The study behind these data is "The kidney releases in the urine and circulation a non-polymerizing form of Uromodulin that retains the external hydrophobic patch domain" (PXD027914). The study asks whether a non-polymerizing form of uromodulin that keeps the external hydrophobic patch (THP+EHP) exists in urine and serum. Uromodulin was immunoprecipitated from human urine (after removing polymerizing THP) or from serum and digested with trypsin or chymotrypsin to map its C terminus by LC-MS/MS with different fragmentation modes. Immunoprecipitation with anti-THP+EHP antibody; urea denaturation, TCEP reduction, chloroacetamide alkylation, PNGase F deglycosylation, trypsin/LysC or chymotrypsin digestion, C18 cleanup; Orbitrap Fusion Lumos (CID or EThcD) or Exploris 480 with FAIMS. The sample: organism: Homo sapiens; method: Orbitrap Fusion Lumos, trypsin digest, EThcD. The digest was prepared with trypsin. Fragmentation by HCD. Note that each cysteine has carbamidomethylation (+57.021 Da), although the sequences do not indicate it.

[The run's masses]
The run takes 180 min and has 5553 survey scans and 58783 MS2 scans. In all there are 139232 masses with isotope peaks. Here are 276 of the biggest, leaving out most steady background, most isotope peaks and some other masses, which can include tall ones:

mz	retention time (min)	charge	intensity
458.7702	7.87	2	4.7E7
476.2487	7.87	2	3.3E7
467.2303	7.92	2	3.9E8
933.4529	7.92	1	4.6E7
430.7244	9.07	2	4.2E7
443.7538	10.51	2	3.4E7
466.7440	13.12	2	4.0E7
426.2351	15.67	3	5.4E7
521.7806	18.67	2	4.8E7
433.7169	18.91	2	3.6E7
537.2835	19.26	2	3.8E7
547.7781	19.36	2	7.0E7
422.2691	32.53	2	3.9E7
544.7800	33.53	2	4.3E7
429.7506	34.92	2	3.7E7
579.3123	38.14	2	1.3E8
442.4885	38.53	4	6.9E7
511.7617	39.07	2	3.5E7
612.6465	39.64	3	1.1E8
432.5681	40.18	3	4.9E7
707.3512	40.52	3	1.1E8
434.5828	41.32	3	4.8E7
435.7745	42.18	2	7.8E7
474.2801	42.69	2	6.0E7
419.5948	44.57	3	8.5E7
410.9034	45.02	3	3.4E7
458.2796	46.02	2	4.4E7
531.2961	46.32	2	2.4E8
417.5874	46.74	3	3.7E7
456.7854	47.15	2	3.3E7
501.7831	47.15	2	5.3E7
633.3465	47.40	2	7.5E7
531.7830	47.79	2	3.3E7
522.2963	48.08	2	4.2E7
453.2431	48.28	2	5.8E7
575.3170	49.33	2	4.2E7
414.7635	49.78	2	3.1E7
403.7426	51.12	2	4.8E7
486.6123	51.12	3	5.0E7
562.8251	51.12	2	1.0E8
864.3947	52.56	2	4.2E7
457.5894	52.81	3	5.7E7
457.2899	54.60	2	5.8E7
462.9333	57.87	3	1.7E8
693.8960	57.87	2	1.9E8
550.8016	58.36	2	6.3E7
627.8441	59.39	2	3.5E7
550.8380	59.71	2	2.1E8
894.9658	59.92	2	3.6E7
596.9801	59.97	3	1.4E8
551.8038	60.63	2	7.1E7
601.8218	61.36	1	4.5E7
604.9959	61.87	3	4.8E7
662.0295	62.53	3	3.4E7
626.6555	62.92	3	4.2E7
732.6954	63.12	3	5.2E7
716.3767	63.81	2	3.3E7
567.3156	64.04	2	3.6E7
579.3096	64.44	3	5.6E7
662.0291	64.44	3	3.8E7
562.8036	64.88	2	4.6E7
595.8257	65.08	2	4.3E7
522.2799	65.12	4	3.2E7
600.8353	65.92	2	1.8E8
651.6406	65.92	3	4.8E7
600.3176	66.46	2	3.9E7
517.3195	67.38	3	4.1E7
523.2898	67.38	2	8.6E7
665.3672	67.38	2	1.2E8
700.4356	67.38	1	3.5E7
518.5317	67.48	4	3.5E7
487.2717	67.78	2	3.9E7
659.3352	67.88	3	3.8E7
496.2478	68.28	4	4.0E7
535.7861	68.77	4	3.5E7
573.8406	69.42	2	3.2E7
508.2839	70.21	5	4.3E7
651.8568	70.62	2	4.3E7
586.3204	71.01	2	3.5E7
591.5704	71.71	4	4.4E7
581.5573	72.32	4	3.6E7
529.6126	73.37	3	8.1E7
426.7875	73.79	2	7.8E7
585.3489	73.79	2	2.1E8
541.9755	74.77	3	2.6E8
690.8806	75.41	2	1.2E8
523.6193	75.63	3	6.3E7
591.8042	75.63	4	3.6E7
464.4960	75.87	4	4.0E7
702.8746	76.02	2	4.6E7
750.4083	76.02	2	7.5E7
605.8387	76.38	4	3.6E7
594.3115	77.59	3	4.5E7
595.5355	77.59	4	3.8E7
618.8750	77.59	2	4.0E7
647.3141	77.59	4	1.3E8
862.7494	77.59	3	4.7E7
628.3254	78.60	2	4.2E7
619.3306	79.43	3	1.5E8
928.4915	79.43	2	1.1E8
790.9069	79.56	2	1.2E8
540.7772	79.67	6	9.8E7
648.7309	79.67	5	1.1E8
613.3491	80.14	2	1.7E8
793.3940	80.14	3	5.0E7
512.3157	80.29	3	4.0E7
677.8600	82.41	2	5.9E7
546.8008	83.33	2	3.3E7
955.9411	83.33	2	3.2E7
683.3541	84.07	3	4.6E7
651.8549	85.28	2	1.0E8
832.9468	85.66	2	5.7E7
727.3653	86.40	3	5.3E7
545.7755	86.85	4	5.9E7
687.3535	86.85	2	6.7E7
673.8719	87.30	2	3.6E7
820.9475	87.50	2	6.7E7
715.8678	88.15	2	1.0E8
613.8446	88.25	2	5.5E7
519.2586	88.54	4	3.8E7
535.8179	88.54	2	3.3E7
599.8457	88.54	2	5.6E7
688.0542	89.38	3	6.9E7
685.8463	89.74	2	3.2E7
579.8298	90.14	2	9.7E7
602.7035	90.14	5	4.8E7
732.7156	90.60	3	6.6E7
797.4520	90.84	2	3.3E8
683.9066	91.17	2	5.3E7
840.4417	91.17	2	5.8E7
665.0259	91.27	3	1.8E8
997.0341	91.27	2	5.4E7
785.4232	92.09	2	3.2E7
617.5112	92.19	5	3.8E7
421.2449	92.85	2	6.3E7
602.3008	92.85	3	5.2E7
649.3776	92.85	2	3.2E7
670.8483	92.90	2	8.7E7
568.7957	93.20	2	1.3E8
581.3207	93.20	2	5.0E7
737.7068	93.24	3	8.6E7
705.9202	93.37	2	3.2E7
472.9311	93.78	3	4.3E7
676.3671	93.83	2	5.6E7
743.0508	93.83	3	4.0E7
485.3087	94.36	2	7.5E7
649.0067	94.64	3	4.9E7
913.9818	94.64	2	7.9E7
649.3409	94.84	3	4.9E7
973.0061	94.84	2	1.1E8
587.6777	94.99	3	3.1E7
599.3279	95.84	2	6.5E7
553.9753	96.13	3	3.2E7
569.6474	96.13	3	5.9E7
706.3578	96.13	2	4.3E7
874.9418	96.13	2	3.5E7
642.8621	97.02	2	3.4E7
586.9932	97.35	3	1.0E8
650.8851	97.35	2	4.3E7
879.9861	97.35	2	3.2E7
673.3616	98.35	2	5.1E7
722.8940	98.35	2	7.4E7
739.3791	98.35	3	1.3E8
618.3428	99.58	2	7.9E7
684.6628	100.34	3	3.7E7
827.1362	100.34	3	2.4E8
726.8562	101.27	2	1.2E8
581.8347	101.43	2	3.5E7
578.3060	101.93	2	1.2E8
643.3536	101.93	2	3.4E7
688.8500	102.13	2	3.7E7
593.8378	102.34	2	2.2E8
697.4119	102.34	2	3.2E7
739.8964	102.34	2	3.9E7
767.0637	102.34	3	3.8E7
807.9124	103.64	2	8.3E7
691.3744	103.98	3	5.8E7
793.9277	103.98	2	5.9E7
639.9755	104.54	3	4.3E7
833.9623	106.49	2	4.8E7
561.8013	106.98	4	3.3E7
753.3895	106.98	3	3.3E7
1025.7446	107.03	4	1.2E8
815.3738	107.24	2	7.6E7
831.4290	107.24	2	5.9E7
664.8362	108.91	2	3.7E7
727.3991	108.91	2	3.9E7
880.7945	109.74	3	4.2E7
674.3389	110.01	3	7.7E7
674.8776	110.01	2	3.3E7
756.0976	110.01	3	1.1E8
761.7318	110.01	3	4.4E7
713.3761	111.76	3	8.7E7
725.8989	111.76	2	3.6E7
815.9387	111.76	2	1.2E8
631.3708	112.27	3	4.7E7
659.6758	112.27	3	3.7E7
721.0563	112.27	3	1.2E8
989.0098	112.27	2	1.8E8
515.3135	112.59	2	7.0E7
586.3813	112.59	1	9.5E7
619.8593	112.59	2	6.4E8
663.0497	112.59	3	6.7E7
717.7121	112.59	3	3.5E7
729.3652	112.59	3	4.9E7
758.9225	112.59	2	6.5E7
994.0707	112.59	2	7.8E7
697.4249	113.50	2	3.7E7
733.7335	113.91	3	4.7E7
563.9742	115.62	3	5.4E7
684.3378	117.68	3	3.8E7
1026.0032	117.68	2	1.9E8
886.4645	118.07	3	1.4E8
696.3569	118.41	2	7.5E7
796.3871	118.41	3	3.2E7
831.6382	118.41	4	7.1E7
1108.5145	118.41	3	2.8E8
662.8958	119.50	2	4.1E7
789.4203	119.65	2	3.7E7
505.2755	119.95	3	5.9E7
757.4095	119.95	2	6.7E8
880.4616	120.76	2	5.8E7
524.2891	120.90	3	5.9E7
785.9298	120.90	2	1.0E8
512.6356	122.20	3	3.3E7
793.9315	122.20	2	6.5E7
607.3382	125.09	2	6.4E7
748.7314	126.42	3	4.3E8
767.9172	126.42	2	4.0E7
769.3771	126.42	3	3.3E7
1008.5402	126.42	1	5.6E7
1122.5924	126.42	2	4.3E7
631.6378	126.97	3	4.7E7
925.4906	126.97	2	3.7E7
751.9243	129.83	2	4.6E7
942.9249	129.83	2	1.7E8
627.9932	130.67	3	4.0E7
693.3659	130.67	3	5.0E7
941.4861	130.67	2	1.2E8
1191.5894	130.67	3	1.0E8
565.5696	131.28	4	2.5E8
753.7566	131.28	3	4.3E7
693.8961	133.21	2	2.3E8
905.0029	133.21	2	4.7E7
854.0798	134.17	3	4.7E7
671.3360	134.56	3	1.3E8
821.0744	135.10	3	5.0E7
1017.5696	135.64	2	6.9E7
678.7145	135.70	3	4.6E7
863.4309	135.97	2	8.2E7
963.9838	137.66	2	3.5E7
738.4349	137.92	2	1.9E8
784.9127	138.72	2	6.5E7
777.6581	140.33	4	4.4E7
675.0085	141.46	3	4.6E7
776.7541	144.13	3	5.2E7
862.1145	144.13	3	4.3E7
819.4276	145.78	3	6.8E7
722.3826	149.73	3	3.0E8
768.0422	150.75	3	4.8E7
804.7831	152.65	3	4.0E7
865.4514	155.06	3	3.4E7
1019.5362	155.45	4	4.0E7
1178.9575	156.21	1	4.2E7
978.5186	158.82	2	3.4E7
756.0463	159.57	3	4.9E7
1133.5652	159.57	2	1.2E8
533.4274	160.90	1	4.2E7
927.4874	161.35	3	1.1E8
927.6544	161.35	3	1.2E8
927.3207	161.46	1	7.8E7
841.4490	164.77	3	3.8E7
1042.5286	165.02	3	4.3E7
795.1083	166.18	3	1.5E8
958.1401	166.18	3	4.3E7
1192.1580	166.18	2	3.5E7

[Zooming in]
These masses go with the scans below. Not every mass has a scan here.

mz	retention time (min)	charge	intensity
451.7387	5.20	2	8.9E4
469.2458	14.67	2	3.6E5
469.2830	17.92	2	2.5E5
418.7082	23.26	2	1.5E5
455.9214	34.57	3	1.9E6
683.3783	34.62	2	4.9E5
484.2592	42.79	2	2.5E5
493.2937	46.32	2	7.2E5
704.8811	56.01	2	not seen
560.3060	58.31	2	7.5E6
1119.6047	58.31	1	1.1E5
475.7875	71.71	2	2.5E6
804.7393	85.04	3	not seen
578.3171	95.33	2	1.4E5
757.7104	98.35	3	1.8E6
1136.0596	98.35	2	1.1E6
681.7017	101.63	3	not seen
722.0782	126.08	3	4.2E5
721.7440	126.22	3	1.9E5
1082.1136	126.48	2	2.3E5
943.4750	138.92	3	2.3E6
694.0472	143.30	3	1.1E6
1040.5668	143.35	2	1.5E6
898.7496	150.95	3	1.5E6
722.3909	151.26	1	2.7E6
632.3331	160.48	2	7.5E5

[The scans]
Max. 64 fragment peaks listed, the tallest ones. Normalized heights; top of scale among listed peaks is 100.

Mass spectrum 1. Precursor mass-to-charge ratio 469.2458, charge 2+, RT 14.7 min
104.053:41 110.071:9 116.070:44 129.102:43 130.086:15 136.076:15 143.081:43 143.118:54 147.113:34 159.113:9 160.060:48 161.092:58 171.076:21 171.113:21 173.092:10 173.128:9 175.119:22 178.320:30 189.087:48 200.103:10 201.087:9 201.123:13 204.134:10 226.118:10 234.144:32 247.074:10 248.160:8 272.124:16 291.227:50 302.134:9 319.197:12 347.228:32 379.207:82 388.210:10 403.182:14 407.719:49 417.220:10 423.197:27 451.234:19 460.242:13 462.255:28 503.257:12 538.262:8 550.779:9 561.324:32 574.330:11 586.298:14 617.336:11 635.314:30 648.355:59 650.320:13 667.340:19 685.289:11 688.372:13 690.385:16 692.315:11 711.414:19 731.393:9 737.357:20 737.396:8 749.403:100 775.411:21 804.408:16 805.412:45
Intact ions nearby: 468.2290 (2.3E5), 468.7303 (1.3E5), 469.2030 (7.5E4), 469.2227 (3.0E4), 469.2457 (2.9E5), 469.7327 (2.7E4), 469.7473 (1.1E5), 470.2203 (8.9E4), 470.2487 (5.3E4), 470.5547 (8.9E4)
Proposed sequence: STTSVDLSK
Chance of being right: 99%
Marked peaks: 129.102 y(1)-H2O | 130.086 y(1)-NH3 | 147.113 y(1) | 161.092 a(2) | 171.076 b(2)-H2O | 189.087 b(2) | 234.144 y(2) | 272.124 b(3)-H2O | 302.134 SVD internal | 347.228 y(3) | 403.182 TSVD internal | 417.220 y(8)-NH3(2+) | 460.242 prec-H2O(2+) | 462.255 y(4) | 561.324 y(5) | 648.355 y(6) | 731.393 y(7)-H2O | 749.403 y(7)

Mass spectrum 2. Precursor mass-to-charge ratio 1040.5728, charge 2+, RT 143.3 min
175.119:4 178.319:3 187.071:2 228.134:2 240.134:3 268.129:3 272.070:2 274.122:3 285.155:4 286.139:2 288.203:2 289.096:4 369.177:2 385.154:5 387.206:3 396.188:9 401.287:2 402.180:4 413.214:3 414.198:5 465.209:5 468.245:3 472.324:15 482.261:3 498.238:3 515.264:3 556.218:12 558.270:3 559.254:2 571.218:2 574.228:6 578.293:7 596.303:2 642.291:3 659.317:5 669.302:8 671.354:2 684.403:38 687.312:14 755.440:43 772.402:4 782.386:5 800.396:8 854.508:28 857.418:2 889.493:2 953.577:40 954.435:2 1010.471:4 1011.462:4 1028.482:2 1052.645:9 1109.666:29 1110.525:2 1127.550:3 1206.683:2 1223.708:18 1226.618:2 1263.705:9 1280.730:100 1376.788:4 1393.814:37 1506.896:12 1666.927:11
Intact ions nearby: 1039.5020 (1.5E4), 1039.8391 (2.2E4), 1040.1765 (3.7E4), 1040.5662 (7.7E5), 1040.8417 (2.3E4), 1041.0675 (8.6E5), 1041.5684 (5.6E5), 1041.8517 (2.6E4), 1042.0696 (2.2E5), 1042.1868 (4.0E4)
Proposed sequence: EGVQCLIGNGVVVAPDALLR
Chance of being right: 90%
Marked peaks: 175.119 y(1) | 187.071 b(2) | 228.134 VQ internal | 268.129 b(3)-H2O | 274.122 CL internal | 285.155 GVQ internal | 286.139 b(3) | 288.203 y(2) | 289.096 QC internal | 387.206 CLI internal | 396.188 b(4)-H2O | 401.287 y(3) | 402.180 QCL internal | 414.198 b(4) | 472.324 y(4) | 515.264 QCLI internal | 556.218 b(5)-H2O | 574.228 b(5) | 659.317 a(6) | 669.302 b(6)-H2O | 684.403 y(6) | 687.312 b(6) | 755.440 y(7) | 772.402 a(7) | 782.386 b(7)-H2O | 800.396 b(7) | 854.508 y(8) | 857.418 b(8) | 953.577 y(9) | 954.435 b(9)-NH3 | 1010.471 b(10)-H2O | 1011.462 b(10)-NH3 | 1028.482 b(10) | 1052.645 y(10) | 1109.666 y(11) | 1110.525 b(11)-NH3 | 1127.550 b(11) | 1206.683 y(12)-NH3 | 1223.708 y(12) | 1226.618 b(12) | 1263.705 y(13)-NH3 | 1280.730 y(13) | 1376.788 y(14)-NH3 | 1393.814 y(14) | 1506.896 y(15) | 1666.927 y(16)

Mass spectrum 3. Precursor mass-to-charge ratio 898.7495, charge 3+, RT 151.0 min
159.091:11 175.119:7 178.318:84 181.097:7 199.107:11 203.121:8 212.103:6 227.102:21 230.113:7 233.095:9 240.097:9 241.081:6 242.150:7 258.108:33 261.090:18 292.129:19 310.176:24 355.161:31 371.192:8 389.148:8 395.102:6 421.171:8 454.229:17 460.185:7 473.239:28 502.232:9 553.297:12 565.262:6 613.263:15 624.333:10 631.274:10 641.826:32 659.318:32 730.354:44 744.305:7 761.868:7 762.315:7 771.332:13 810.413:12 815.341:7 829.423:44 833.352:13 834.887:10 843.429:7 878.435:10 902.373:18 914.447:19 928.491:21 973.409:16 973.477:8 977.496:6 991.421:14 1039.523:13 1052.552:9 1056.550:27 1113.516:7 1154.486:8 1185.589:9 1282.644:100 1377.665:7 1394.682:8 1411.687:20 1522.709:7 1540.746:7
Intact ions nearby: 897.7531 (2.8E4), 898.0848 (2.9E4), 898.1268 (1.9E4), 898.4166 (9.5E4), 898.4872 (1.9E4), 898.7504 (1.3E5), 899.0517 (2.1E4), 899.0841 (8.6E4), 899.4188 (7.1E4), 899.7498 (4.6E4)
Proposed sequence: EMIQEMASAYQEPEQVVAWYYK picked at isotope +1
Chance of being right: 99%
Marked peaks: 159.091 imm(W) | 199.107 EP-CO internal | 212.103 ASA-H2O internal | 227.102 EP internal | 230.113 ASA internal | 233.095 a(2) | 240.097 QE-H2O internal | 242.150 IQ internal | 258.108 QE internal | 261.090 b(2) | 292.129 YQ internal | 310.176 y(2) | 355.161 QEP internal | 371.192 IQE internal | 389.148 QEM internal | 421.171 YQE internal | 454.229 PEQV internal | 460.185 QEMA internal | 473.239 y(3) | 502.232 b(4) | 553.297 PEQVV internal | 613.263 b(5)-H2O | 624.333 PEQVVA internal | 631.274 b(5) | 641.826 y(10)(2+) | 659.318 y(4) | 730.354 y(5) | 744.305 b(6)-H2O | 761.868 y(12)-NH3(2+) | 762.315 b(6) | 815.341 b(7)-H2O | 829.423 y(6) | 833.352 b(7) | 902.373 b(8)-H2O | 928.491 y(7) | 973.409 b(9)-H2O | 991.421 b(9) | 1039.523 y(8)-NH3 | 1056.550 y(8) | 1154.486 b(10) | 1185.589 y(9) | 1282.644 y(10) | 1411.687 y(11) | 1522.709 y(12)-NH3

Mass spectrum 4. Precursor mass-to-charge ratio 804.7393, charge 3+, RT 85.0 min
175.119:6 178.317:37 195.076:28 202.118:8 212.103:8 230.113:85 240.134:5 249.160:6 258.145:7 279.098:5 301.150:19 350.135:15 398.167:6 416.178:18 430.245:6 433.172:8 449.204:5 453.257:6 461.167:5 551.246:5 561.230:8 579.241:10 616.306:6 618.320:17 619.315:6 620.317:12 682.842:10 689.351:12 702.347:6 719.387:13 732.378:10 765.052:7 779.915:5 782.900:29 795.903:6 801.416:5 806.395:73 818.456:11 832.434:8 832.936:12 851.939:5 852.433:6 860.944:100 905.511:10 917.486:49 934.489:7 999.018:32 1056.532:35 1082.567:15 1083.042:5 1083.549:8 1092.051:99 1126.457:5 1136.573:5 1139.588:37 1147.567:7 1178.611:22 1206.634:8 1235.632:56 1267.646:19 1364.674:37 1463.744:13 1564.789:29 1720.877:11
Proposed sequence: TQADYIGVTVEGPFKPHAYRY
Chance of being right: 99%
Marked peaks: 202.118 a(2) | 212.103 b(2)-H2O | 230.113 b(2) | 240.134 GVT-H2O internal | 258.145 GVT internal | 279.098 DY internal | 301.150 b(3) | 350.135 ADY internal | 398.167 b(4)-H2O | 416.178 b(4) | 430.245 GPFK internal | 449.204 DYIG internal | 551.246 a(5) | 561.230 b(5)-H2O | 579.241 b(5) | 618.320 y(10)(2+) | 682.842 y(11)(2+) | 732.378 y(12)(2+) | 782.900 y(13)(2+) | 806.395 y(6) | 832.434 y(14)(2+) | 832.936 y(14)(2+) iso1 | 851.939 y(15)-H2O(2+) | 852.433 b(16)(2+) | 860.944 y(15)(2+) | 917.486 y(16)(2+) | 934.489 y(7) | 999.018 y(17)(2+) | 1056.532 y(18)(2+) | 1083.042 y(19)-H2O(2+) | 1083.549 y(19)-H2O(2+) iso1 | 1092.051 y(19)(2+) | 1147.567 y(20)-NH3(2+) | 1178.611 y(9) | 1235.632 y(10) | 1364.674 y(11) | 1463.744 y(12) | 1564.789 y(13) | 1720.877 y(15)

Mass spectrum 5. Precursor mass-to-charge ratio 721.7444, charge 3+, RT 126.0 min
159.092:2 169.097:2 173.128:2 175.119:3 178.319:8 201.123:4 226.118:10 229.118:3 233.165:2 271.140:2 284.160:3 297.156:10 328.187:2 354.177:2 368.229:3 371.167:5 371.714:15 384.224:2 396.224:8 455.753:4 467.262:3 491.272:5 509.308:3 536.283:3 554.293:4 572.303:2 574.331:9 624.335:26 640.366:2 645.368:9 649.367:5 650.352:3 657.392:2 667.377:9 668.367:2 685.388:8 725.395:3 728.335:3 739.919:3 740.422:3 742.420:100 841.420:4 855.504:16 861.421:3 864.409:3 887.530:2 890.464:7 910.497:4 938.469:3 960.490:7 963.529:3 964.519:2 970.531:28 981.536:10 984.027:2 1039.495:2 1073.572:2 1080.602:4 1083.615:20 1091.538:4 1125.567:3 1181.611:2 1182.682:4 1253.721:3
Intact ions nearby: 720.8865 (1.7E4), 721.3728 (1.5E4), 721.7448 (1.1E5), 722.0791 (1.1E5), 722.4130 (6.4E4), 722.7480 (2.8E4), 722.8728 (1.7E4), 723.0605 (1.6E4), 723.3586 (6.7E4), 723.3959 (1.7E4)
Proposed sequence: LSTINGVPQAVIDLPAGQITR
Chance of being right: 99%
Marked peaks: 169.097 PA internal | 173.128 a(2) | 175.119 y(1) | 201.123 b(2) | 226.118 PQ internal | 229.118 ID internal | 271.140 NGV internal | 284.160 b(3)-H2O | 297.156 PQA internal | 328.187 VID internal | 354.177 PAGQ internal | 371.714 y(7)(2+) | 384.224 INGV internal | 396.224 VPQA internal | 467.262 PAGQI internal | 509.308 PQAVI internal | 574.331 y(5) | 624.335 PQAVID internal | 645.368 y(6) | 657.392 a(7) | 667.377 b(7)-H2O | 668.367 b(7)-NH3 | 685.388 b(7) | 725.395 y(7)-NH3 | 739.919 y(14)(2+) | 740.422 y(14)(2+) iso1 | 742.420 y(7) | 855.504 y(8) | 910.497 b(9) | 963.529 b(10)-H2O | 970.531 y(9) | 981.536 b(10) | 1080.602 b(11) | 1083.615 y(10) | 1182.682 y(11) | 1253.721 y(12)

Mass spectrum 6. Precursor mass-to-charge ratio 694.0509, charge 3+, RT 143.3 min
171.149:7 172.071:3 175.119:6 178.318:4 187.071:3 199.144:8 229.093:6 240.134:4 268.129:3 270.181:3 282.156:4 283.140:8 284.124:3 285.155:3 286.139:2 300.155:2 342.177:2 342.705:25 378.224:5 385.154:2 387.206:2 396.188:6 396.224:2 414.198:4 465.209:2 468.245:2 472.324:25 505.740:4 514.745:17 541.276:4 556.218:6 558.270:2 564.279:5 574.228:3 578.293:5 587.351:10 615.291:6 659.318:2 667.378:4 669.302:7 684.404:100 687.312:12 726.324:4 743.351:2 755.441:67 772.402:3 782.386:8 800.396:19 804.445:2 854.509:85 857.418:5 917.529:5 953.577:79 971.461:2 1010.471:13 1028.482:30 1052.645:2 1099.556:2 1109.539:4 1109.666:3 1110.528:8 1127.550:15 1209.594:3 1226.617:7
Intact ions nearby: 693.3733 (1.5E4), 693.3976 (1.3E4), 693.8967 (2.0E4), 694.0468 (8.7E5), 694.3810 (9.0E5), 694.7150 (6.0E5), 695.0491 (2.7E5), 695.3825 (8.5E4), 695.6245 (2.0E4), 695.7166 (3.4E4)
The same neutral mass as scan 2, in a different charge state and at about the same time. Recurring here: scan 2's y(1), y(4), y(6), y(7), y(8), y(9), y(10) and y(11).
Proposed sequence: EGVQCLIGNGVVVAPDALLR
Chance of being right: 90%
Marked peaks: 171.149 VV-CO internal | 172.071 GN internal | 175.119 y(1) | 187.071 b(2) | 199.144 VV internal | 229.093 GNG internal | 268.129 b(3)-H2O | 270.181 VVA internal | 284.124 APD internal | 285.155 GVQ internal | 286.139 b(3) | 300.155 DAL internal | 342.177 IGNG internal | 342.705 y(6)(2+) | 378.224 y(7)(2+) | 387.206 CLI internal | 396.188 b(4)-H2O | 414.198 b(4) | 472.324 y(4) | 556.218 b(5)-H2O | 574.228 b(5) | 587.351 y(5) | 659.318 a(6) | 667.378 y(6)-NH3 | 669.302 b(6)-H2O | 684.404 y(6) | 687.312 b(6) | 755.441 y(7) | 772.402 a(7) | 782.386 b(7)-H2O | 800.396 b(7) | 854.509 y(8) | 857.418 b(8) | 953.577 y(9) | 971.461 b(9) | 1010.471 b(10)-H2O | 1028.482 b(10) | 1052.645 y(10) | 1099.556 a(11) | 1109.539 b(11)-H2O | 1109.666 y(11) | 1110.528 b(11)-NH3 | 1127.550 b(11) | 1209.594 b(12)-NH3 | 1226.617 b(12)

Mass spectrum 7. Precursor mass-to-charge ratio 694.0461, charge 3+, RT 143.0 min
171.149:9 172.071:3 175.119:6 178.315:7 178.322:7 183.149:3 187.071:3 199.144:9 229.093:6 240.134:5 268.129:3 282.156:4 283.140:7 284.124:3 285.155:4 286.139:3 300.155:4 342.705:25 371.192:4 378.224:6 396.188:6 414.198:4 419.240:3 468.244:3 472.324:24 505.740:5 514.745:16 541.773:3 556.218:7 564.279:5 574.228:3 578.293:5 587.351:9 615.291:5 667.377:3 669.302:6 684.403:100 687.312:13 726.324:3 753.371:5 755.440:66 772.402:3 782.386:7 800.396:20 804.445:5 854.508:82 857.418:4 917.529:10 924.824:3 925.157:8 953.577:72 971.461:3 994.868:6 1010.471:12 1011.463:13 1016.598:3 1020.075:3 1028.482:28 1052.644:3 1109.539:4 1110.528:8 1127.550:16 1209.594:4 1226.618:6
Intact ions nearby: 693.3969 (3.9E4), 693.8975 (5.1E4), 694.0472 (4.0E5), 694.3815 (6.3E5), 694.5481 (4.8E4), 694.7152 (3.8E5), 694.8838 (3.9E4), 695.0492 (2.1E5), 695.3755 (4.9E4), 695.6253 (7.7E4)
Same precursor as scan 6 and at about the same time. Shared peaks include scan 6's y(5), y(6), y(6)(2+), y(7), y(7)(2+), y(8), y(9) and y(10).
Proposed sequence: EGVQCLIGNGVVVAPDALLR
Chance of being right: 99%
Marked peaks: 171.149 VV-CO internal | 172.071 GN internal | 175.119 y(1) | 187.071 b(2) | 199.144 VV internal | 229.093 GNG internal | 268.129 b(3)-H2O | 284.124 APD internal | 285.155 GVQ internal | 286.139 b(3) | 300.155 DAL internal | 342.705 y(6)(2+) | 378.224 y(7)(2+) | 396.188 b(4)-H2O | 414.198 b(4) | 472.324 y(4) | 556.218 b(5)-H2O | 574.228 b(5) | 587.351 y(5) | 667.377 y(6)-NH3 | 669.302 b(6)-H2O | 684.403 y(6) | 687.312 b(6) | 755.440 y(7) | 772.402 a(7) | 782.386 b(7)-H2O | 800.396 b(7) | 854.508 y(8) | 857.418 b(8) | 953.577 y(9) | 971.461 b(9) | 1010.471 b(10)-H2O | 1011.463 b(10)-NH3 | 1028.482 b(10) | 1052.644 y(10) | 1109.539 b(11)-H2O | 1110.528 b(11)-NH3 | 1127.550 b(11) | 1209.594 b(12)-NH3 | 1226.618 b(12)

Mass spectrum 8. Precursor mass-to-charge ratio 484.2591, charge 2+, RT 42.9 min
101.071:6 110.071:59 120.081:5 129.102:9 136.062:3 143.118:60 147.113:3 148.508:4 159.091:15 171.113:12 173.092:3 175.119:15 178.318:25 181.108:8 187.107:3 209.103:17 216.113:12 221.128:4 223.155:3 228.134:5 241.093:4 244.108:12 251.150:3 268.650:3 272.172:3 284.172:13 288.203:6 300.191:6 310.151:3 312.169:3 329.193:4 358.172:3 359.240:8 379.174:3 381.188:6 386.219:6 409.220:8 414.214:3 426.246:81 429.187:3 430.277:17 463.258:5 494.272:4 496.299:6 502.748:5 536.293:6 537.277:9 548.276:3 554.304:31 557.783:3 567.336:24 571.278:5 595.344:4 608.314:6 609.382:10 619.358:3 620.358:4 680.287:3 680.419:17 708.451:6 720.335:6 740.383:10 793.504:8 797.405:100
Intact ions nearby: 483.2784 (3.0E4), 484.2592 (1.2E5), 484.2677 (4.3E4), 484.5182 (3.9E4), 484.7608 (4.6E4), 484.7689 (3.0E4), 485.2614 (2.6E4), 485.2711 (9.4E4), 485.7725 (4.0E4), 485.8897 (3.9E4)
Proposed sequence: GIGWQPGPR
Chance of being right: 75%
Alternatives: GLGWQPGPR, 25%
Marked peaks for the first candidate: 101.071 imm(Q) | 143.118 a(2) | 159.091 imm(W) | 171.113 b(2) | 175.119 y(1) | 216.113 GW-CO internal | 228.134 b(3) | 244.108 GW internal | 272.172 y(2) | 312.169 y(3)-NH3 | 329.193 y(3) | 386.219 a(4) | 409.220 y(4)-NH3 | 414.214 b(4) | 426.246 y(4) | 537.277 y(5)-NH3 | 554.304 y(5) | 740.383 y(6) | 797.405 y(7)
Further peaks fit a co-eluting peptide: HATALNHSATHLLHAALR, 4+, precursor 484.27. Ions: 209.103 b(2) | 288.203 y(2) | 310.151 b(3) | 359.240 y(3) | 381.188 b(4) | 430.277 y(4) | 494.272 b(5) | 567.336 y(5) | 608.314 b(6) | 680.419 y(6) | 793.504 y(7)

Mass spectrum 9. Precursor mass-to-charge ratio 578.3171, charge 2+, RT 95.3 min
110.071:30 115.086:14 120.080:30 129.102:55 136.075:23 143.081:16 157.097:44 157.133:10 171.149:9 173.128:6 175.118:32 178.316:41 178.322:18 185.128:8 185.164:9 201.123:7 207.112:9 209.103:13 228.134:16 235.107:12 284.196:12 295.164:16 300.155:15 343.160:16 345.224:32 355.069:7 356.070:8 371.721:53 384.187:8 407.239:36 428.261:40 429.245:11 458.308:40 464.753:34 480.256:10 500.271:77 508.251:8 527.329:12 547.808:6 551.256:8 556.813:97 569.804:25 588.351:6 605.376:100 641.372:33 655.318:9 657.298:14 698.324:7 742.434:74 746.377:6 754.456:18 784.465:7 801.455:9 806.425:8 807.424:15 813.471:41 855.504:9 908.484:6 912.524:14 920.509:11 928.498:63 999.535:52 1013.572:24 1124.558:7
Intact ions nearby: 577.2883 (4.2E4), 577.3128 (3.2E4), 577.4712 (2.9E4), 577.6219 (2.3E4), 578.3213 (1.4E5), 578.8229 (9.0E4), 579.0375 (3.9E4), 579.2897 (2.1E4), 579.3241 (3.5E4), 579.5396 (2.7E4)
Proposed sequence: [+43.0058]-IADAHFIGIR
Chance of being right: 90%
Marked peaks: 110.071 imm(H) | 120.080 imm(F) | 129.102 a(1) | 157.097 b(1) | 175.118 y(1) | 209.103 AH internal | 228.134 b(2) | 284.196 IGI internal | 343.160 b(3) | 345.224 y(3) | 371.721 y(6)(2+) | 407.239 y(7)(2+) | 458.308 y(4) | 464.753 y(8)(2+) | 500.271 y(9)(2+) | 551.256 b(5) | 569.804 prec-NH3(2+) | 588.351 y(5)-NH3 | 605.376 y(5) | 698.324 b(6) | 742.434 y(6) | 813.471 y(7) | 928.498 y(8) | 999.535 y(9)

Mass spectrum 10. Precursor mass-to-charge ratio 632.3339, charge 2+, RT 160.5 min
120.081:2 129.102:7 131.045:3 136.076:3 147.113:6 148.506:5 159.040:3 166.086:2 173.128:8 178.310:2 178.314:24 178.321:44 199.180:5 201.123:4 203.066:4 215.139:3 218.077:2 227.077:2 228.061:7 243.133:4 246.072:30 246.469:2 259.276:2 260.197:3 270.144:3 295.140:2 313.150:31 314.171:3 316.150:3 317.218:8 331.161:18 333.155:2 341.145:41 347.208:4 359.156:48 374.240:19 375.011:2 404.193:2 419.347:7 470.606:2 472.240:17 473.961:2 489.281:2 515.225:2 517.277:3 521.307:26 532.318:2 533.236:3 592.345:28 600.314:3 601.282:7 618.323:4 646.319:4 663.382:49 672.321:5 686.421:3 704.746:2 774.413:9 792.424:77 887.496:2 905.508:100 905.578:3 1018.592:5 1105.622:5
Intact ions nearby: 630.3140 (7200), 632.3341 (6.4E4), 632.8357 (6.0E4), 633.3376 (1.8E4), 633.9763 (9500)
Proposed sequence: [+43.0058]-DSILEAAFGGIK
Chance of being right: 85%
Marked peaks: 120.081 imm(F) | 129.102 y(1)-H2O | 131.045 a(1) | 147.113 y(1) | 159.040 b(1) | 173.128 SI-CO internal | 201.123 SI internal | 215.139 LE-CO internal | 218.077 a(2) | 228.061 b(2)-H2O | 243.133 LE internal | 246.072 b(2) | 260.197 y(2) | 314.171 LEA internal | 317.218 y(3) | 331.161 a(3) | 333.155 AFGG internal | 341.145 b(3)-H2O | 359.156 b(3) | 374.240 y(4) | 472.240 b(4) | 521.307 y(5) | 592.345 y(6) | 601.282 b(5) | 663.382 y(7) | 672.321 b(6) | 774.413 y(8)-H2O | 792.424 y(8) | 887.496 y(9)-H2O | 905.508 y(9) | 1018.592 y(10) | 1105.622 y(11)

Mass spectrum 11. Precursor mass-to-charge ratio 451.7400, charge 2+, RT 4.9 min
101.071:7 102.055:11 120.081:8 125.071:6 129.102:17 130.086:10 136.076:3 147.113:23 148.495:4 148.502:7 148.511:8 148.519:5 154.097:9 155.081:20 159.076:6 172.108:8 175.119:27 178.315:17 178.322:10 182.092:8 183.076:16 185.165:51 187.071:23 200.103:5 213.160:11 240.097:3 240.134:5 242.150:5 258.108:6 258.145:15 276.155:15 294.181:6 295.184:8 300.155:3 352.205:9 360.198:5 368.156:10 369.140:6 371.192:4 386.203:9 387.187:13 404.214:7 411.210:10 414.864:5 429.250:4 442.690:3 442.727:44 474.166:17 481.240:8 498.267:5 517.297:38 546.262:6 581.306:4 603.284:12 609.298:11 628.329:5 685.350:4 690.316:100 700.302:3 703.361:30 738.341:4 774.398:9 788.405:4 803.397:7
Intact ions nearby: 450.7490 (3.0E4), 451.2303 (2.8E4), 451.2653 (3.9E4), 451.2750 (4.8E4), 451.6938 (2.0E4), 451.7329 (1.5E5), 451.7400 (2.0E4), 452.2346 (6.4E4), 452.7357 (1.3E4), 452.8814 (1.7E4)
Proposed sequence: VISGGEQGR
Chance of being right: 80%
Marked peaks: 101.071 imm(Q) | 102.055 imm(E) | 175.119 y(1) | 185.165 a(2) | 213.160 b(2) | 240.134 ISG-H2O internal | 258.145 ISG internal | 360.198 y(3) | 546.262 y(5) | 603.284 y(6) | 690.316 y(7) | 803.397 y(8)

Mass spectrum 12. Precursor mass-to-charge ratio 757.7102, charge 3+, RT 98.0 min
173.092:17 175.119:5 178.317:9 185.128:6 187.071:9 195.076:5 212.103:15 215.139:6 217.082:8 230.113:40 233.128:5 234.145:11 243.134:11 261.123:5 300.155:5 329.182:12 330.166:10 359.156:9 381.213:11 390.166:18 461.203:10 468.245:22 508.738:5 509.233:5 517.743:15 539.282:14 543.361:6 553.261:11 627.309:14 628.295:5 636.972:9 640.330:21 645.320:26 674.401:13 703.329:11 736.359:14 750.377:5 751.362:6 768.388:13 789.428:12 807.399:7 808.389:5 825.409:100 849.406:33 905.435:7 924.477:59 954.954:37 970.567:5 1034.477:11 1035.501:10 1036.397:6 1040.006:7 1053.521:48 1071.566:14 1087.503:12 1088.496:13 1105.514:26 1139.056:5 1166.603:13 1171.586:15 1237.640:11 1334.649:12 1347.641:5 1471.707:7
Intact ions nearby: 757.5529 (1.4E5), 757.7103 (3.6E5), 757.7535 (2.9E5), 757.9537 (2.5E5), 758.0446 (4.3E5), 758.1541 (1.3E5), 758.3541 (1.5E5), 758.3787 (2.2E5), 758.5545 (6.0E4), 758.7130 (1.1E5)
Proposed sequence: TQVTNTPYEALEVGQTASFSK
Chance of being right: 99%
Marked peaks: 185.128 AL internal | 212.103 b(2)-H2O | 215.139 LE-CO internal | 230.113 b(2) | 233.128 PY-CO internal | 234.145 y(2) | 243.134 LE internal | 261.123 PY internal | 329.182 b(3) | 381.213 y(3) | 390.166 PYE internal | 461.203 PYEA internal | 468.245 y(4) | 539.282 y(5) | 627.309 b(6)-H2O | 628.295 b(6)-NH3 | 640.330 y(6) | 645.320 b(6) | 703.329 PYEALE internal | 750.377 y(7)-H2O | 751.362 y(7)-NH3 | 768.388 y(7) | 807.399 y(8)-H2O | 808.389 y(8)-NH3 | 825.409 y(8) | 905.435 b(8) | 924.477 y(9) | 1034.477 b(9) | 1035.501 y(10)-H2O | 1053.521 y(10) | 1087.503 b(10)-H2O | 1088.496 b(10)-NH3 | 1105.514 b(10) | 1166.603 y(11) | 1237.640 y(12) | 1347.641 b(12)
Further peaks fit a co-eluting peptide: TAGELGM[+15.9949]TNSHFMNPTGLPNPEHYSSAHDMAILAR, 5+, precursor 757.55. Ions: 173.092 b(2) | 175.119 y(1) | 359.156 b(4) | 543.361 y(5) | 674.401 y(6) | 789.428 y(7) | 1171.586 y(11) | 1334.649 y(12) | 1471.707 y(13)

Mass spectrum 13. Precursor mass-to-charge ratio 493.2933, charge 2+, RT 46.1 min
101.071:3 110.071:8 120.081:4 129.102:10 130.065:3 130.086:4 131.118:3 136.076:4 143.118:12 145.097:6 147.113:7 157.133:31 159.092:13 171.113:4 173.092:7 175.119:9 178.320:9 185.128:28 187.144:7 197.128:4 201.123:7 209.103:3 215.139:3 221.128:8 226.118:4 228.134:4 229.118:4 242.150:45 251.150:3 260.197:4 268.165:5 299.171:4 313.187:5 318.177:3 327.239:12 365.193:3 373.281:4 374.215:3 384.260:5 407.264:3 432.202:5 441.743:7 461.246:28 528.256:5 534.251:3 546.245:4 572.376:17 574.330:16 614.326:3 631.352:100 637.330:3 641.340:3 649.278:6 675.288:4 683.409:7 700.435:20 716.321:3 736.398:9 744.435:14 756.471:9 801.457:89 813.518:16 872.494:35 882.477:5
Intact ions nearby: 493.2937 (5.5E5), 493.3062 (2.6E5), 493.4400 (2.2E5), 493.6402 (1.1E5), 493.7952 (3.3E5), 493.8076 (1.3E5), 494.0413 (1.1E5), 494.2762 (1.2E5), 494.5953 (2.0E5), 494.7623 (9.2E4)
Proposed sequence: LAGLGLSQAR
Chance of being right: 99%
Marked peaks: 101.071 imm(Q) | 143.118 GL-CO internal | 157.133 a(2) | 171.113 GL internal | 175.119 y(1) | 185.128 b(2) | 201.123 LS internal | 228.134 GLG internal | 242.150 b(3) | 299.171 AGLG internal | 374.215 y(3) | 461.246 y(4) | 574.330 y(5) | 614.326 y(6)-NH3 | 631.352 y(6) | 744.435 y(7) | 801.457 y(8) | 872.494 y(9)
Further peaks fit a co-eluting peptide: ATLQAQILK, 2+, precursor 493.31. Ions: 147.113 y(1) | 173.092 b(2) | 260.197 y(2) | 373.281 y(3) | 572.376 y(5) | 700.435 y(6) | 813.518 y(7)

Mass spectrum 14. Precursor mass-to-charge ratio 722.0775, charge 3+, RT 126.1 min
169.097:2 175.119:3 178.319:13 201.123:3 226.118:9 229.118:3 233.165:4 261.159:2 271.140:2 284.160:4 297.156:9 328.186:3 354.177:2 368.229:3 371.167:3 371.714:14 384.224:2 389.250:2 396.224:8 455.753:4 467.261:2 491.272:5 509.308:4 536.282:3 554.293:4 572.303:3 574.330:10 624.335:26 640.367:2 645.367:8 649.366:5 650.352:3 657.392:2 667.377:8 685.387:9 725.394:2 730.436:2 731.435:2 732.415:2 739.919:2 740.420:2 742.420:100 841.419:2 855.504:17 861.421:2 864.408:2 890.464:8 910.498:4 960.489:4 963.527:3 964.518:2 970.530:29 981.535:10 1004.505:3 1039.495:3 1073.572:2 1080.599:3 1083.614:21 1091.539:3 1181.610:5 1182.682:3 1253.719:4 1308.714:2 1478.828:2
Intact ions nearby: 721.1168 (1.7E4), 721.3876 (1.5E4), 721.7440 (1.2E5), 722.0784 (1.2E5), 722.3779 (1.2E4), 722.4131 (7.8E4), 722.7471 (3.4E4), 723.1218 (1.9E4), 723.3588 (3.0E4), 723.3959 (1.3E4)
Proposed sequence: LSTINGVPQAVIDLPAGQITR picked at isotope +1
Chance of being right: 99%
Marked peaks: 169.097 PA internal | 175.119 y(1) | 201.123 b(2) | 226.118 PQ internal | 229.118 ID internal | 271.140 NGV internal | 284.160 b(3)-H2O | 297.156 PQA internal | 328.186 VID internal | 354.177 PAGQ internal | 371.714 y(7)(2+) | 384.224 INGV internal | 389.250 y(3) | 396.224 VPQA internal | 467.261 PAGQI internal | 509.308 PQAVI internal | 574.330 y(5) | 624.335 PQAVID internal | 645.367 y(6) | 657.392 a(7) | 667.377 b(7)-H2O | 685.387 b(7) | 725.394 y(7)-NH3 | 739.919 y(14)(2+) | 740.420 y(14)(2+) iso1 | 742.420 y(7) | 855.504 y(8) | 910.498 b(9) | 963.527 b(10)-H2O | 970.530 y(9) | 981.535 b(10) | 1080.599 b(11) | 1083.614 y(10) | 1182.682 y(11) | 1253.719 y(12) | 1308.714 b(13) | 1478.828 y(14)

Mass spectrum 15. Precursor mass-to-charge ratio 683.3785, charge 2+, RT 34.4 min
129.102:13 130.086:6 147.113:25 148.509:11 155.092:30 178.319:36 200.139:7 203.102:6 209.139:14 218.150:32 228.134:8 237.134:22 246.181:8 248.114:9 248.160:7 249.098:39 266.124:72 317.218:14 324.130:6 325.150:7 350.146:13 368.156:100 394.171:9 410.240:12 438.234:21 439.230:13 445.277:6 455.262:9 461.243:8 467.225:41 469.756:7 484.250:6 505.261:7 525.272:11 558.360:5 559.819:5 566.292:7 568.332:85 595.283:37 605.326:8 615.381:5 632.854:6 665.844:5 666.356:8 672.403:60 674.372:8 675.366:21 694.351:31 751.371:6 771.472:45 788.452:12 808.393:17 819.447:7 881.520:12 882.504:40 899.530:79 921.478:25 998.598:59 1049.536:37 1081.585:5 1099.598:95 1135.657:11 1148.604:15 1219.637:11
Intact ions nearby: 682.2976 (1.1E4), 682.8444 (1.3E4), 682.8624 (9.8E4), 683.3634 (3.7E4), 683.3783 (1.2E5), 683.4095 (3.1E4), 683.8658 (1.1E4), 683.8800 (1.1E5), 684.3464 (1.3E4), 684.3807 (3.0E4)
Proposed sequence: TEHVQVGGLQVAK
Chance of being right: 99%
Marked peaks: 129.102 y(1)-H2O | 130.086 y(1)-NH3 | 147.113 y(1) | 200.139 y(2)-H2O | 203.102 a(2) | 209.139 HV-CO internal | 218.150 y(2) | 228.134 VQ internal | 237.134 HV internal | 317.218 y(3) | 350.146 b(3)-H2O | 368.156 b(3) | 439.230 a(4) | 445.277 y(4) | 461.243 b(9)(2+) | 467.225 b(4) | 525.272 b(10)(2+) | 558.360 y(5) | 559.819 y(11)-NH3(2+) | 566.292 b(11)-NH3(2+) | 568.332 y(11)(2+) | 595.283 b(5) | 615.381 y(6) | 632.854 y(12)(2+) | 666.356 a(6) | 672.403 y(7) | 674.372 prec-H2O(2+) | 694.351 b(6) | 751.371 b(7) | 771.472 y(8) | 808.393 b(8) | 882.504 y(9)-NH3 | 899.530 y(9) | 921.478 b(9) | 998.598 y(10) | 1049.536 b(10) | 1135.657 y(11) | 1148.604 b(11) | 1219.637 b(12)
Further peaks fit a co-eluting peptide: HQPDVIGLQETK, 2+, precursor 682.86. Ions: 248.160 y(2) | 266.124 b(2) | 505.261 y(4) | 675.366 y(6) | 788.452 y(7) | 1099.598 y(10)

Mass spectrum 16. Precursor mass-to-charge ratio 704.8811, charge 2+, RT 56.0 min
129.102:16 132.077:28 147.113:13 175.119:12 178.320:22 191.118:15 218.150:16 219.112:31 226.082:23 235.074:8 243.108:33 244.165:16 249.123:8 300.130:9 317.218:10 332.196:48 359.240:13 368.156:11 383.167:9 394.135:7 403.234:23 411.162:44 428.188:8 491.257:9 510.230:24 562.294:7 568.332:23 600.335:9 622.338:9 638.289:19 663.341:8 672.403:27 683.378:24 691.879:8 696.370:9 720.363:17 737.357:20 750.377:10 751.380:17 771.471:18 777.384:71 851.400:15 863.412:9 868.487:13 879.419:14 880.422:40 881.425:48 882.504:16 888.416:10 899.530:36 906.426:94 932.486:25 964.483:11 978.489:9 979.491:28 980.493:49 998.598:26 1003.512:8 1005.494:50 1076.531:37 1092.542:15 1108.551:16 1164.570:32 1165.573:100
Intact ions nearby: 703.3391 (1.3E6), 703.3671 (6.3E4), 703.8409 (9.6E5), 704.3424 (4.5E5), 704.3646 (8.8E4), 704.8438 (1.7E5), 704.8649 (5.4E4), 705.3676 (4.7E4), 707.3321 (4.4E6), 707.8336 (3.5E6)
Against scan 15, the neutral mass is about 43.01 Da heavier. Shared peaks include scan 15's y(1), y(2), y(3), y(7), y(8), y(9), y(10) and y(11)(2+). Shifted by that mass: scan 15's b(3) to 411.162, b(4) to 510.230, b(5) to 638.289, b(6) to 737.357, b(8) to 851.400.
Proposed sequence: [+43.0058]-TEHVQVGGLQVAK
Chance of being right: 75%
Marked peaks: 129.102 y(1)-H2O | 147.113 y(1) | 218.150 y(2) | 317.218 y(3) | 383.167 a(3) | 411.162 b(3) | 510.230 b(4) | 568.332 y(11)(2+) | 638.289 b(5) | 672.403 y(7) | 696.370 prec-NH3(2+) | 737.357 b(6) | 771.471 y(8) | 851.400 b(8) | 882.504 y(9)-NH3 | 899.530 y(9) | 964.483 b(9) | 998.598 y(10) | 1092.542 b(10)

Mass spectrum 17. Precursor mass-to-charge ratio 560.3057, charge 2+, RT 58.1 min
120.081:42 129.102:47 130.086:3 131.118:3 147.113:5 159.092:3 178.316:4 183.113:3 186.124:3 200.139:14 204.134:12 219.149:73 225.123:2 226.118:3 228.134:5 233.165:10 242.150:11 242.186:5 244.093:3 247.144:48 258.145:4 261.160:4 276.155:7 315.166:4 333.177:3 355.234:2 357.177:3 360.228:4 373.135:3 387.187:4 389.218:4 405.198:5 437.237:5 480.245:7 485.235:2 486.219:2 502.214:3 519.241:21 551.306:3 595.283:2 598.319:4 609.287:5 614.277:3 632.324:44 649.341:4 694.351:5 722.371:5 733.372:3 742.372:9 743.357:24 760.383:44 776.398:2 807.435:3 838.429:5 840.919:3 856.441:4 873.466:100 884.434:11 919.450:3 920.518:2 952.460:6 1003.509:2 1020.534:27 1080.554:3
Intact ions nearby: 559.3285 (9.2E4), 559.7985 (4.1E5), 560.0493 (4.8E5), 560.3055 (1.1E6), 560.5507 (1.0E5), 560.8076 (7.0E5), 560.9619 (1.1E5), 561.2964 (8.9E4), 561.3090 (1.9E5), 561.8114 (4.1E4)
Proposed sequence: VFLQLNEEK
Chance of being right: 99%
Marked peaks: 120.081 imm(F) | 129.102 y(1)-H2O | 130.086 y(1)-NH3 | 147.113 y(1) | 200.139 LN-CO internal | 219.149 a(2) | 228.134 LN internal | 233.165 FL-CO internal | 242.150 LQ internal | 244.093 NE internal | 247.144 b(2) | 258.145 y(2)-H2O | 261.160 FL internal | 276.155 y(2) | 355.234 LQL internal | 357.177 LNE internal | 360.228 b(3) | 373.135 NEE internal | 387.187 y(3)-H2O | 389.218 FLQ internal | 405.198 y(3) | 437.237 y(7)(2+) | 485.235 QLNE internal | 486.219 LNEE internal | 502.214 y(4)-NH3 | 519.241 y(4) | 632.324 y(5) | 742.372 y(6)-H2O | 743.357 y(6)-NH3 | 760.383 y(6) | 856.441 y(7)-NH3 | 873.466 y(7) | 1003.509 y(8)-NH3 | 1020.534 y(8)

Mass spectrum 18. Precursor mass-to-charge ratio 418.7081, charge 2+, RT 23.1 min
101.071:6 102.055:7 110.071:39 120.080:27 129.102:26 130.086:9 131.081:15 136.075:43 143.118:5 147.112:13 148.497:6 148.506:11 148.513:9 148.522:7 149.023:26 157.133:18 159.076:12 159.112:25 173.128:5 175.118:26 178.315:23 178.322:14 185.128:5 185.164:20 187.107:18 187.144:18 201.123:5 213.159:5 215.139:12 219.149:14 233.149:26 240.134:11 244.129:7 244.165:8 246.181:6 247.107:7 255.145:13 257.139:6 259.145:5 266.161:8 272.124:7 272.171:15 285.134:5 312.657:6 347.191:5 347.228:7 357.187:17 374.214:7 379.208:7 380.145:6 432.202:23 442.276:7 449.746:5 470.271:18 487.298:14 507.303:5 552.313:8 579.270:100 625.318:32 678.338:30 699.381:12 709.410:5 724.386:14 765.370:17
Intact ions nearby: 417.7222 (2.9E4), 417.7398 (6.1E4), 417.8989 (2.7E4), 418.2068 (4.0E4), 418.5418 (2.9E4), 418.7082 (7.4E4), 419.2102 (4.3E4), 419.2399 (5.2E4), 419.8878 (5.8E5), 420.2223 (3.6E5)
Proposed sequence: ASVFCPR
Chance of being right: 99%
Marked peaks: 120.080 imm(F) | 131.081 a(2) | 159.076 b(2) | 175.118 y(1) | 240.134 b(3)-H2O | 255.145 y(2)-NH3 | 272.171 y(2) | 432.202 y(3) | 579.270 y(4) | 678.338 y(5) | 765.370 y(6)

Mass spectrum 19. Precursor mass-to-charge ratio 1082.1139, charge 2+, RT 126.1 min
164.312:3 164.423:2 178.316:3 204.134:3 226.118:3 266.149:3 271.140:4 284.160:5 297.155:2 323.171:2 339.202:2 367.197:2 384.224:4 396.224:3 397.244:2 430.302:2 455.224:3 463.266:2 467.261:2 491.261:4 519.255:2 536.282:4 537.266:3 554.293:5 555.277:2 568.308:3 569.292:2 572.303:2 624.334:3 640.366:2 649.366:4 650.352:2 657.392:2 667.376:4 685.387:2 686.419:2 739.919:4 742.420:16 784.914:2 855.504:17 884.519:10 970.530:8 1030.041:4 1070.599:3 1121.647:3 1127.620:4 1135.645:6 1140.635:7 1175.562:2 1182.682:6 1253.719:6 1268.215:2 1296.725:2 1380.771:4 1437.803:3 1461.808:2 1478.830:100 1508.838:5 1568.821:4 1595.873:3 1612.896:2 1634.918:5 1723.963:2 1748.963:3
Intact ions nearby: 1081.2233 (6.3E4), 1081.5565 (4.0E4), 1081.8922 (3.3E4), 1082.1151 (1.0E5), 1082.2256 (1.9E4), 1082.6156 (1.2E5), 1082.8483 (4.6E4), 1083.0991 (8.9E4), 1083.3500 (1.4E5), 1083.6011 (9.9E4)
Same neutral mass as scan 5, at another charge and at about the same time. Shared peaks include scan 5's b(7), y(7), y(8), y(9), y(11), y(12) and y(14)(2+).
Proposed sequence: LSTINGVPQAVIDLPAGQITR
Chance of being right: 90%
Marked peaks: 226.118 PQ internal | 271.140 NGV internal | 284.160 b(3)-H2O | 297.155 PQA internal | 339.202 LPAG internal | 384.224 INGV internal | 396.224 VPQA internal | 397.244 b(4)-H2O | 467.261 PAGQI internal | 568.308 b(6)-H2O | 569.292 b(6)-NH3 | 624.334 PQAVID internal | 657.392 a(7) | 667.376 b(7)-H2O | 685.387 b(7) | 739.919 y(14)(2+) | 742.420 y(7) | 855.504 y(8) | 970.530 y(9) | 1182.682 y(11) | 1253.719 y(12) | 1461.808 y(14)-NH3 | 1478.830 y(14) | 1634.918 y(16) | 1748.963 y(17)

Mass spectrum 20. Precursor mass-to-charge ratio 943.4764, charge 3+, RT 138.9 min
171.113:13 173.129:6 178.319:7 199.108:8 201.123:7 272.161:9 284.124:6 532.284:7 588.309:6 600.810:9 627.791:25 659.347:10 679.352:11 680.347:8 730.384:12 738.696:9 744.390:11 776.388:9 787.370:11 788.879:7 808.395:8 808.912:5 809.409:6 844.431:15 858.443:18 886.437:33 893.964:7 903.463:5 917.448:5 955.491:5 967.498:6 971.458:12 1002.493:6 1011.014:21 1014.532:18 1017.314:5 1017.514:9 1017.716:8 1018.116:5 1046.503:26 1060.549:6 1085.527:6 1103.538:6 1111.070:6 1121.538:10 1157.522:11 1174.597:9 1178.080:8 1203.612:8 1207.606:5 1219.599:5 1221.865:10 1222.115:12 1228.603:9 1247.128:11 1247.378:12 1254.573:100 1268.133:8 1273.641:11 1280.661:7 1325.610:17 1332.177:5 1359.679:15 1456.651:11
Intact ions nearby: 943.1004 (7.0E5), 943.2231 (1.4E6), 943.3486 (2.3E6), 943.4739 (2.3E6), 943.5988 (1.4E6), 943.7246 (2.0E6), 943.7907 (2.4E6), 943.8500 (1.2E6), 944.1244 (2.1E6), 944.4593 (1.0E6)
Proposed sequence: no peptide assigned
Seems to contain ions of: SIAFGTAEGPATIGVMAPGEYEFGTAQR, 3+, precursor 943.46. Ions: 201.123 b(2) | 272.161 b(3) | 532.284 y(5) | 679.352 y(6) | 808.395 y(7) | 971.458 y(8) | 1002.493 b(11) | 1103.538 b(12) | 1157.522 y(10) | 1254.573 y(11) | 1273.641 b(14) | 1325.610 y(12) | 1456.651 y(13)

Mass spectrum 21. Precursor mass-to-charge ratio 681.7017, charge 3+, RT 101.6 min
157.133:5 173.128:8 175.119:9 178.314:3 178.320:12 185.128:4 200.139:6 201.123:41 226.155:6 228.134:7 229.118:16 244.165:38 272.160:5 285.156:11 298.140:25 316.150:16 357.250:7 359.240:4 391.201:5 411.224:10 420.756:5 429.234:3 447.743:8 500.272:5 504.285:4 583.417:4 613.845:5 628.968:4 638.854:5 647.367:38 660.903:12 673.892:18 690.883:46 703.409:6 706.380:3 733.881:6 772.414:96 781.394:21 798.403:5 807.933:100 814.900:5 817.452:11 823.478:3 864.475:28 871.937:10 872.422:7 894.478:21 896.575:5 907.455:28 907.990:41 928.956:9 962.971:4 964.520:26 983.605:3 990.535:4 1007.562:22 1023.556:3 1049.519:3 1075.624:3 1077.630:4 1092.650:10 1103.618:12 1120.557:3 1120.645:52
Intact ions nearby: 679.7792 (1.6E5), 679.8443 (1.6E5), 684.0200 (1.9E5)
Proposed sequence: DLSLAYSPGVAEPVREIAR
Chance of being right: 99%
Marked peaks: 157.133 LA-CO internal | 175.119 y(1) | 185.128 LA internal | 201.123 a(2) | 228.134 GVA internal | 229.118 b(2) | 272.160 SLA internal | 298.140 b(3)-H2O | 316.150 b(3) | 359.240 y(3) | 411.224 b(4)-H2O | 420.756 y(7)(2+) | 429.234 b(4) | 500.272 b(5) | 638.854 y(12)-NH3(2+) | 647.367 y(12)(2+) | 690.883 y(13)(2+) | 772.414 y(14)(2+) | 807.933 y(15)(2+) | 823.478 y(7)-NH3 | 864.475 y(16)(2+) | 907.990 y(17)(2+) | 1023.556 y(9)-NH3

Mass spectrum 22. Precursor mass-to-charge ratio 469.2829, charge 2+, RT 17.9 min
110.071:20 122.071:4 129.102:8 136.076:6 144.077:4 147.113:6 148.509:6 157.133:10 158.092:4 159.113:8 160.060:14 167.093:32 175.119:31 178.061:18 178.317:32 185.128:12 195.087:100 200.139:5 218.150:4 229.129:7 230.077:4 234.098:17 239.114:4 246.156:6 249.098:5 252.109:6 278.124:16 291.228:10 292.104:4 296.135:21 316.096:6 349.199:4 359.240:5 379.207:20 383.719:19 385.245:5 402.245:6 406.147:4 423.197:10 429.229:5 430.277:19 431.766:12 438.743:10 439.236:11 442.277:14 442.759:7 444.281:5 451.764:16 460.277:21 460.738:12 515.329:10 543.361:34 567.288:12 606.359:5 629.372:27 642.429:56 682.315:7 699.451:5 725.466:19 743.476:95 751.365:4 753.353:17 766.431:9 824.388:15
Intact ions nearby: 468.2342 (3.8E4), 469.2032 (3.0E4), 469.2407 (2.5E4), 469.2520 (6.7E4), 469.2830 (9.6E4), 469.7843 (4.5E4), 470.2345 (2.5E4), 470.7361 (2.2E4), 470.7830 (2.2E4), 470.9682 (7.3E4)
Proposed sequence: GHTVIAIAR
Chance of being right: 99%
Marked peaks: 110.071 imm(H) | 157.133 IA-CO internal | 158.092 y(1)-NH3 | 167.093 a(2) | 175.119 y(1) | 185.128 IA internal | 195.087 b(2) | 229.129 y(2)-NH3 | 239.114 HT internal | 246.156 y(2) | 278.124 b(3)-H2O | 296.135 b(3) | 359.240 y(3) | 385.245 TVIA internal | 430.277 y(4) | 431.766 y(8)-H2O(2+) | 460.277 prec-H2O(2+) | 543.361 y(5) | 642.429 y(6) | 725.466 y(7)-H2O | 743.476 y(7)

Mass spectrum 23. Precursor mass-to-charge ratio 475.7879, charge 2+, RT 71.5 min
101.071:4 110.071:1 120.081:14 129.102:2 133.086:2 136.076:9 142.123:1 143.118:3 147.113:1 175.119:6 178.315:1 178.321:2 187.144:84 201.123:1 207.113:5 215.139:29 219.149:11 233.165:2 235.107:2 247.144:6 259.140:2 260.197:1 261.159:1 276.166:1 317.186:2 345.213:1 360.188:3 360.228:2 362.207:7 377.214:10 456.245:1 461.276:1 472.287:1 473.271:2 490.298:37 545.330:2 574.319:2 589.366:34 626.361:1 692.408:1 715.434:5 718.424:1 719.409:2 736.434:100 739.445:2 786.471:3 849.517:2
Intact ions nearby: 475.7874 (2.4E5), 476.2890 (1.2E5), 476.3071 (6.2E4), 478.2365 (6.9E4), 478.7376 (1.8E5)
Proposed sequence: TLFVLTTR
Chance of being right: 99%
Marked peaks: 120.081 imm(F) | 175.119 y(1) | 187.144 a(2) | 215.139 b(2) | 219.149 FV-CO internal | 233.165 LF-CO internal | 247.144 FV internal | 259.140 y(2)-NH3 | 261.159 LF internal | 276.166 y(2) | 360.188 y(3)-NH3 | 360.228 LFV internal | 362.207 b(3) | 377.214 y(3) | 461.276 b(4) | 472.287 y(4)-H2O | 473.271 y(4)-NH3 | 490.298 y(4) | 589.366 y(5) | 718.424 y(6)-H2O | 719.409 y(6)-NH3 | 736.434 y(6) | 849.517 y(7)

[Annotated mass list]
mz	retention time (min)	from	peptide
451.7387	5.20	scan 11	VISGGEQGR (uncertain)
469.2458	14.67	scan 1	STTSVDLSK
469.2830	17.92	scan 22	GHTVIAIAR
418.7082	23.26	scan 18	ASVFCPR
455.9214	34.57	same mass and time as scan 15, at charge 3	TEHVQVGGLQVAK
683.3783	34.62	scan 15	TEHVQVGGLQVAK
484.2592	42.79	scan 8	GIGWQPGPR (I or L uncertain)
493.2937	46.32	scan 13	LAGLGLSQAR
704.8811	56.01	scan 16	[+43.0058]-TEHVQVGGLQVAK (uncertain)
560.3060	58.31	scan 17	VFLQLNEEK
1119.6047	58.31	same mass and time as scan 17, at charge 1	VFLQLNEEK
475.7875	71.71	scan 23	TLFVLTTR
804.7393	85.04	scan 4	TQADYIGVTVEGPFKPHAYRY
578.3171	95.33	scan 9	[+43.0058]-IADAHFIGIR
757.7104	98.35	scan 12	TQVTNTPYEALEVGQTASFSK
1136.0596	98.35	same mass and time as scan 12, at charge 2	TQVTNTPYEALEVGQTASFSK
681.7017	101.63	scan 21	DLSLAYSPGVAEPVREIAR
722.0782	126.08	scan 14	LSTINGVPQAVIDLPAGQITR picked at isotope +1
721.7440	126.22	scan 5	LSTINGVPQAVIDLPAGQITR
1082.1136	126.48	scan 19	LSTINGVPQAVIDLPAGQITR
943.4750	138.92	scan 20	unassigned
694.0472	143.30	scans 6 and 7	EGVQCLIGNGVVVAPDALLR
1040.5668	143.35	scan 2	EGVQCLIGNGVVVAPDALLR
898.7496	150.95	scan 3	EMIQEMASAYQEPEQVVAWYYK picked at isotope +1
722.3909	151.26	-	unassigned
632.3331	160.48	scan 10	[+43.0058]-DSILEAAFGGIK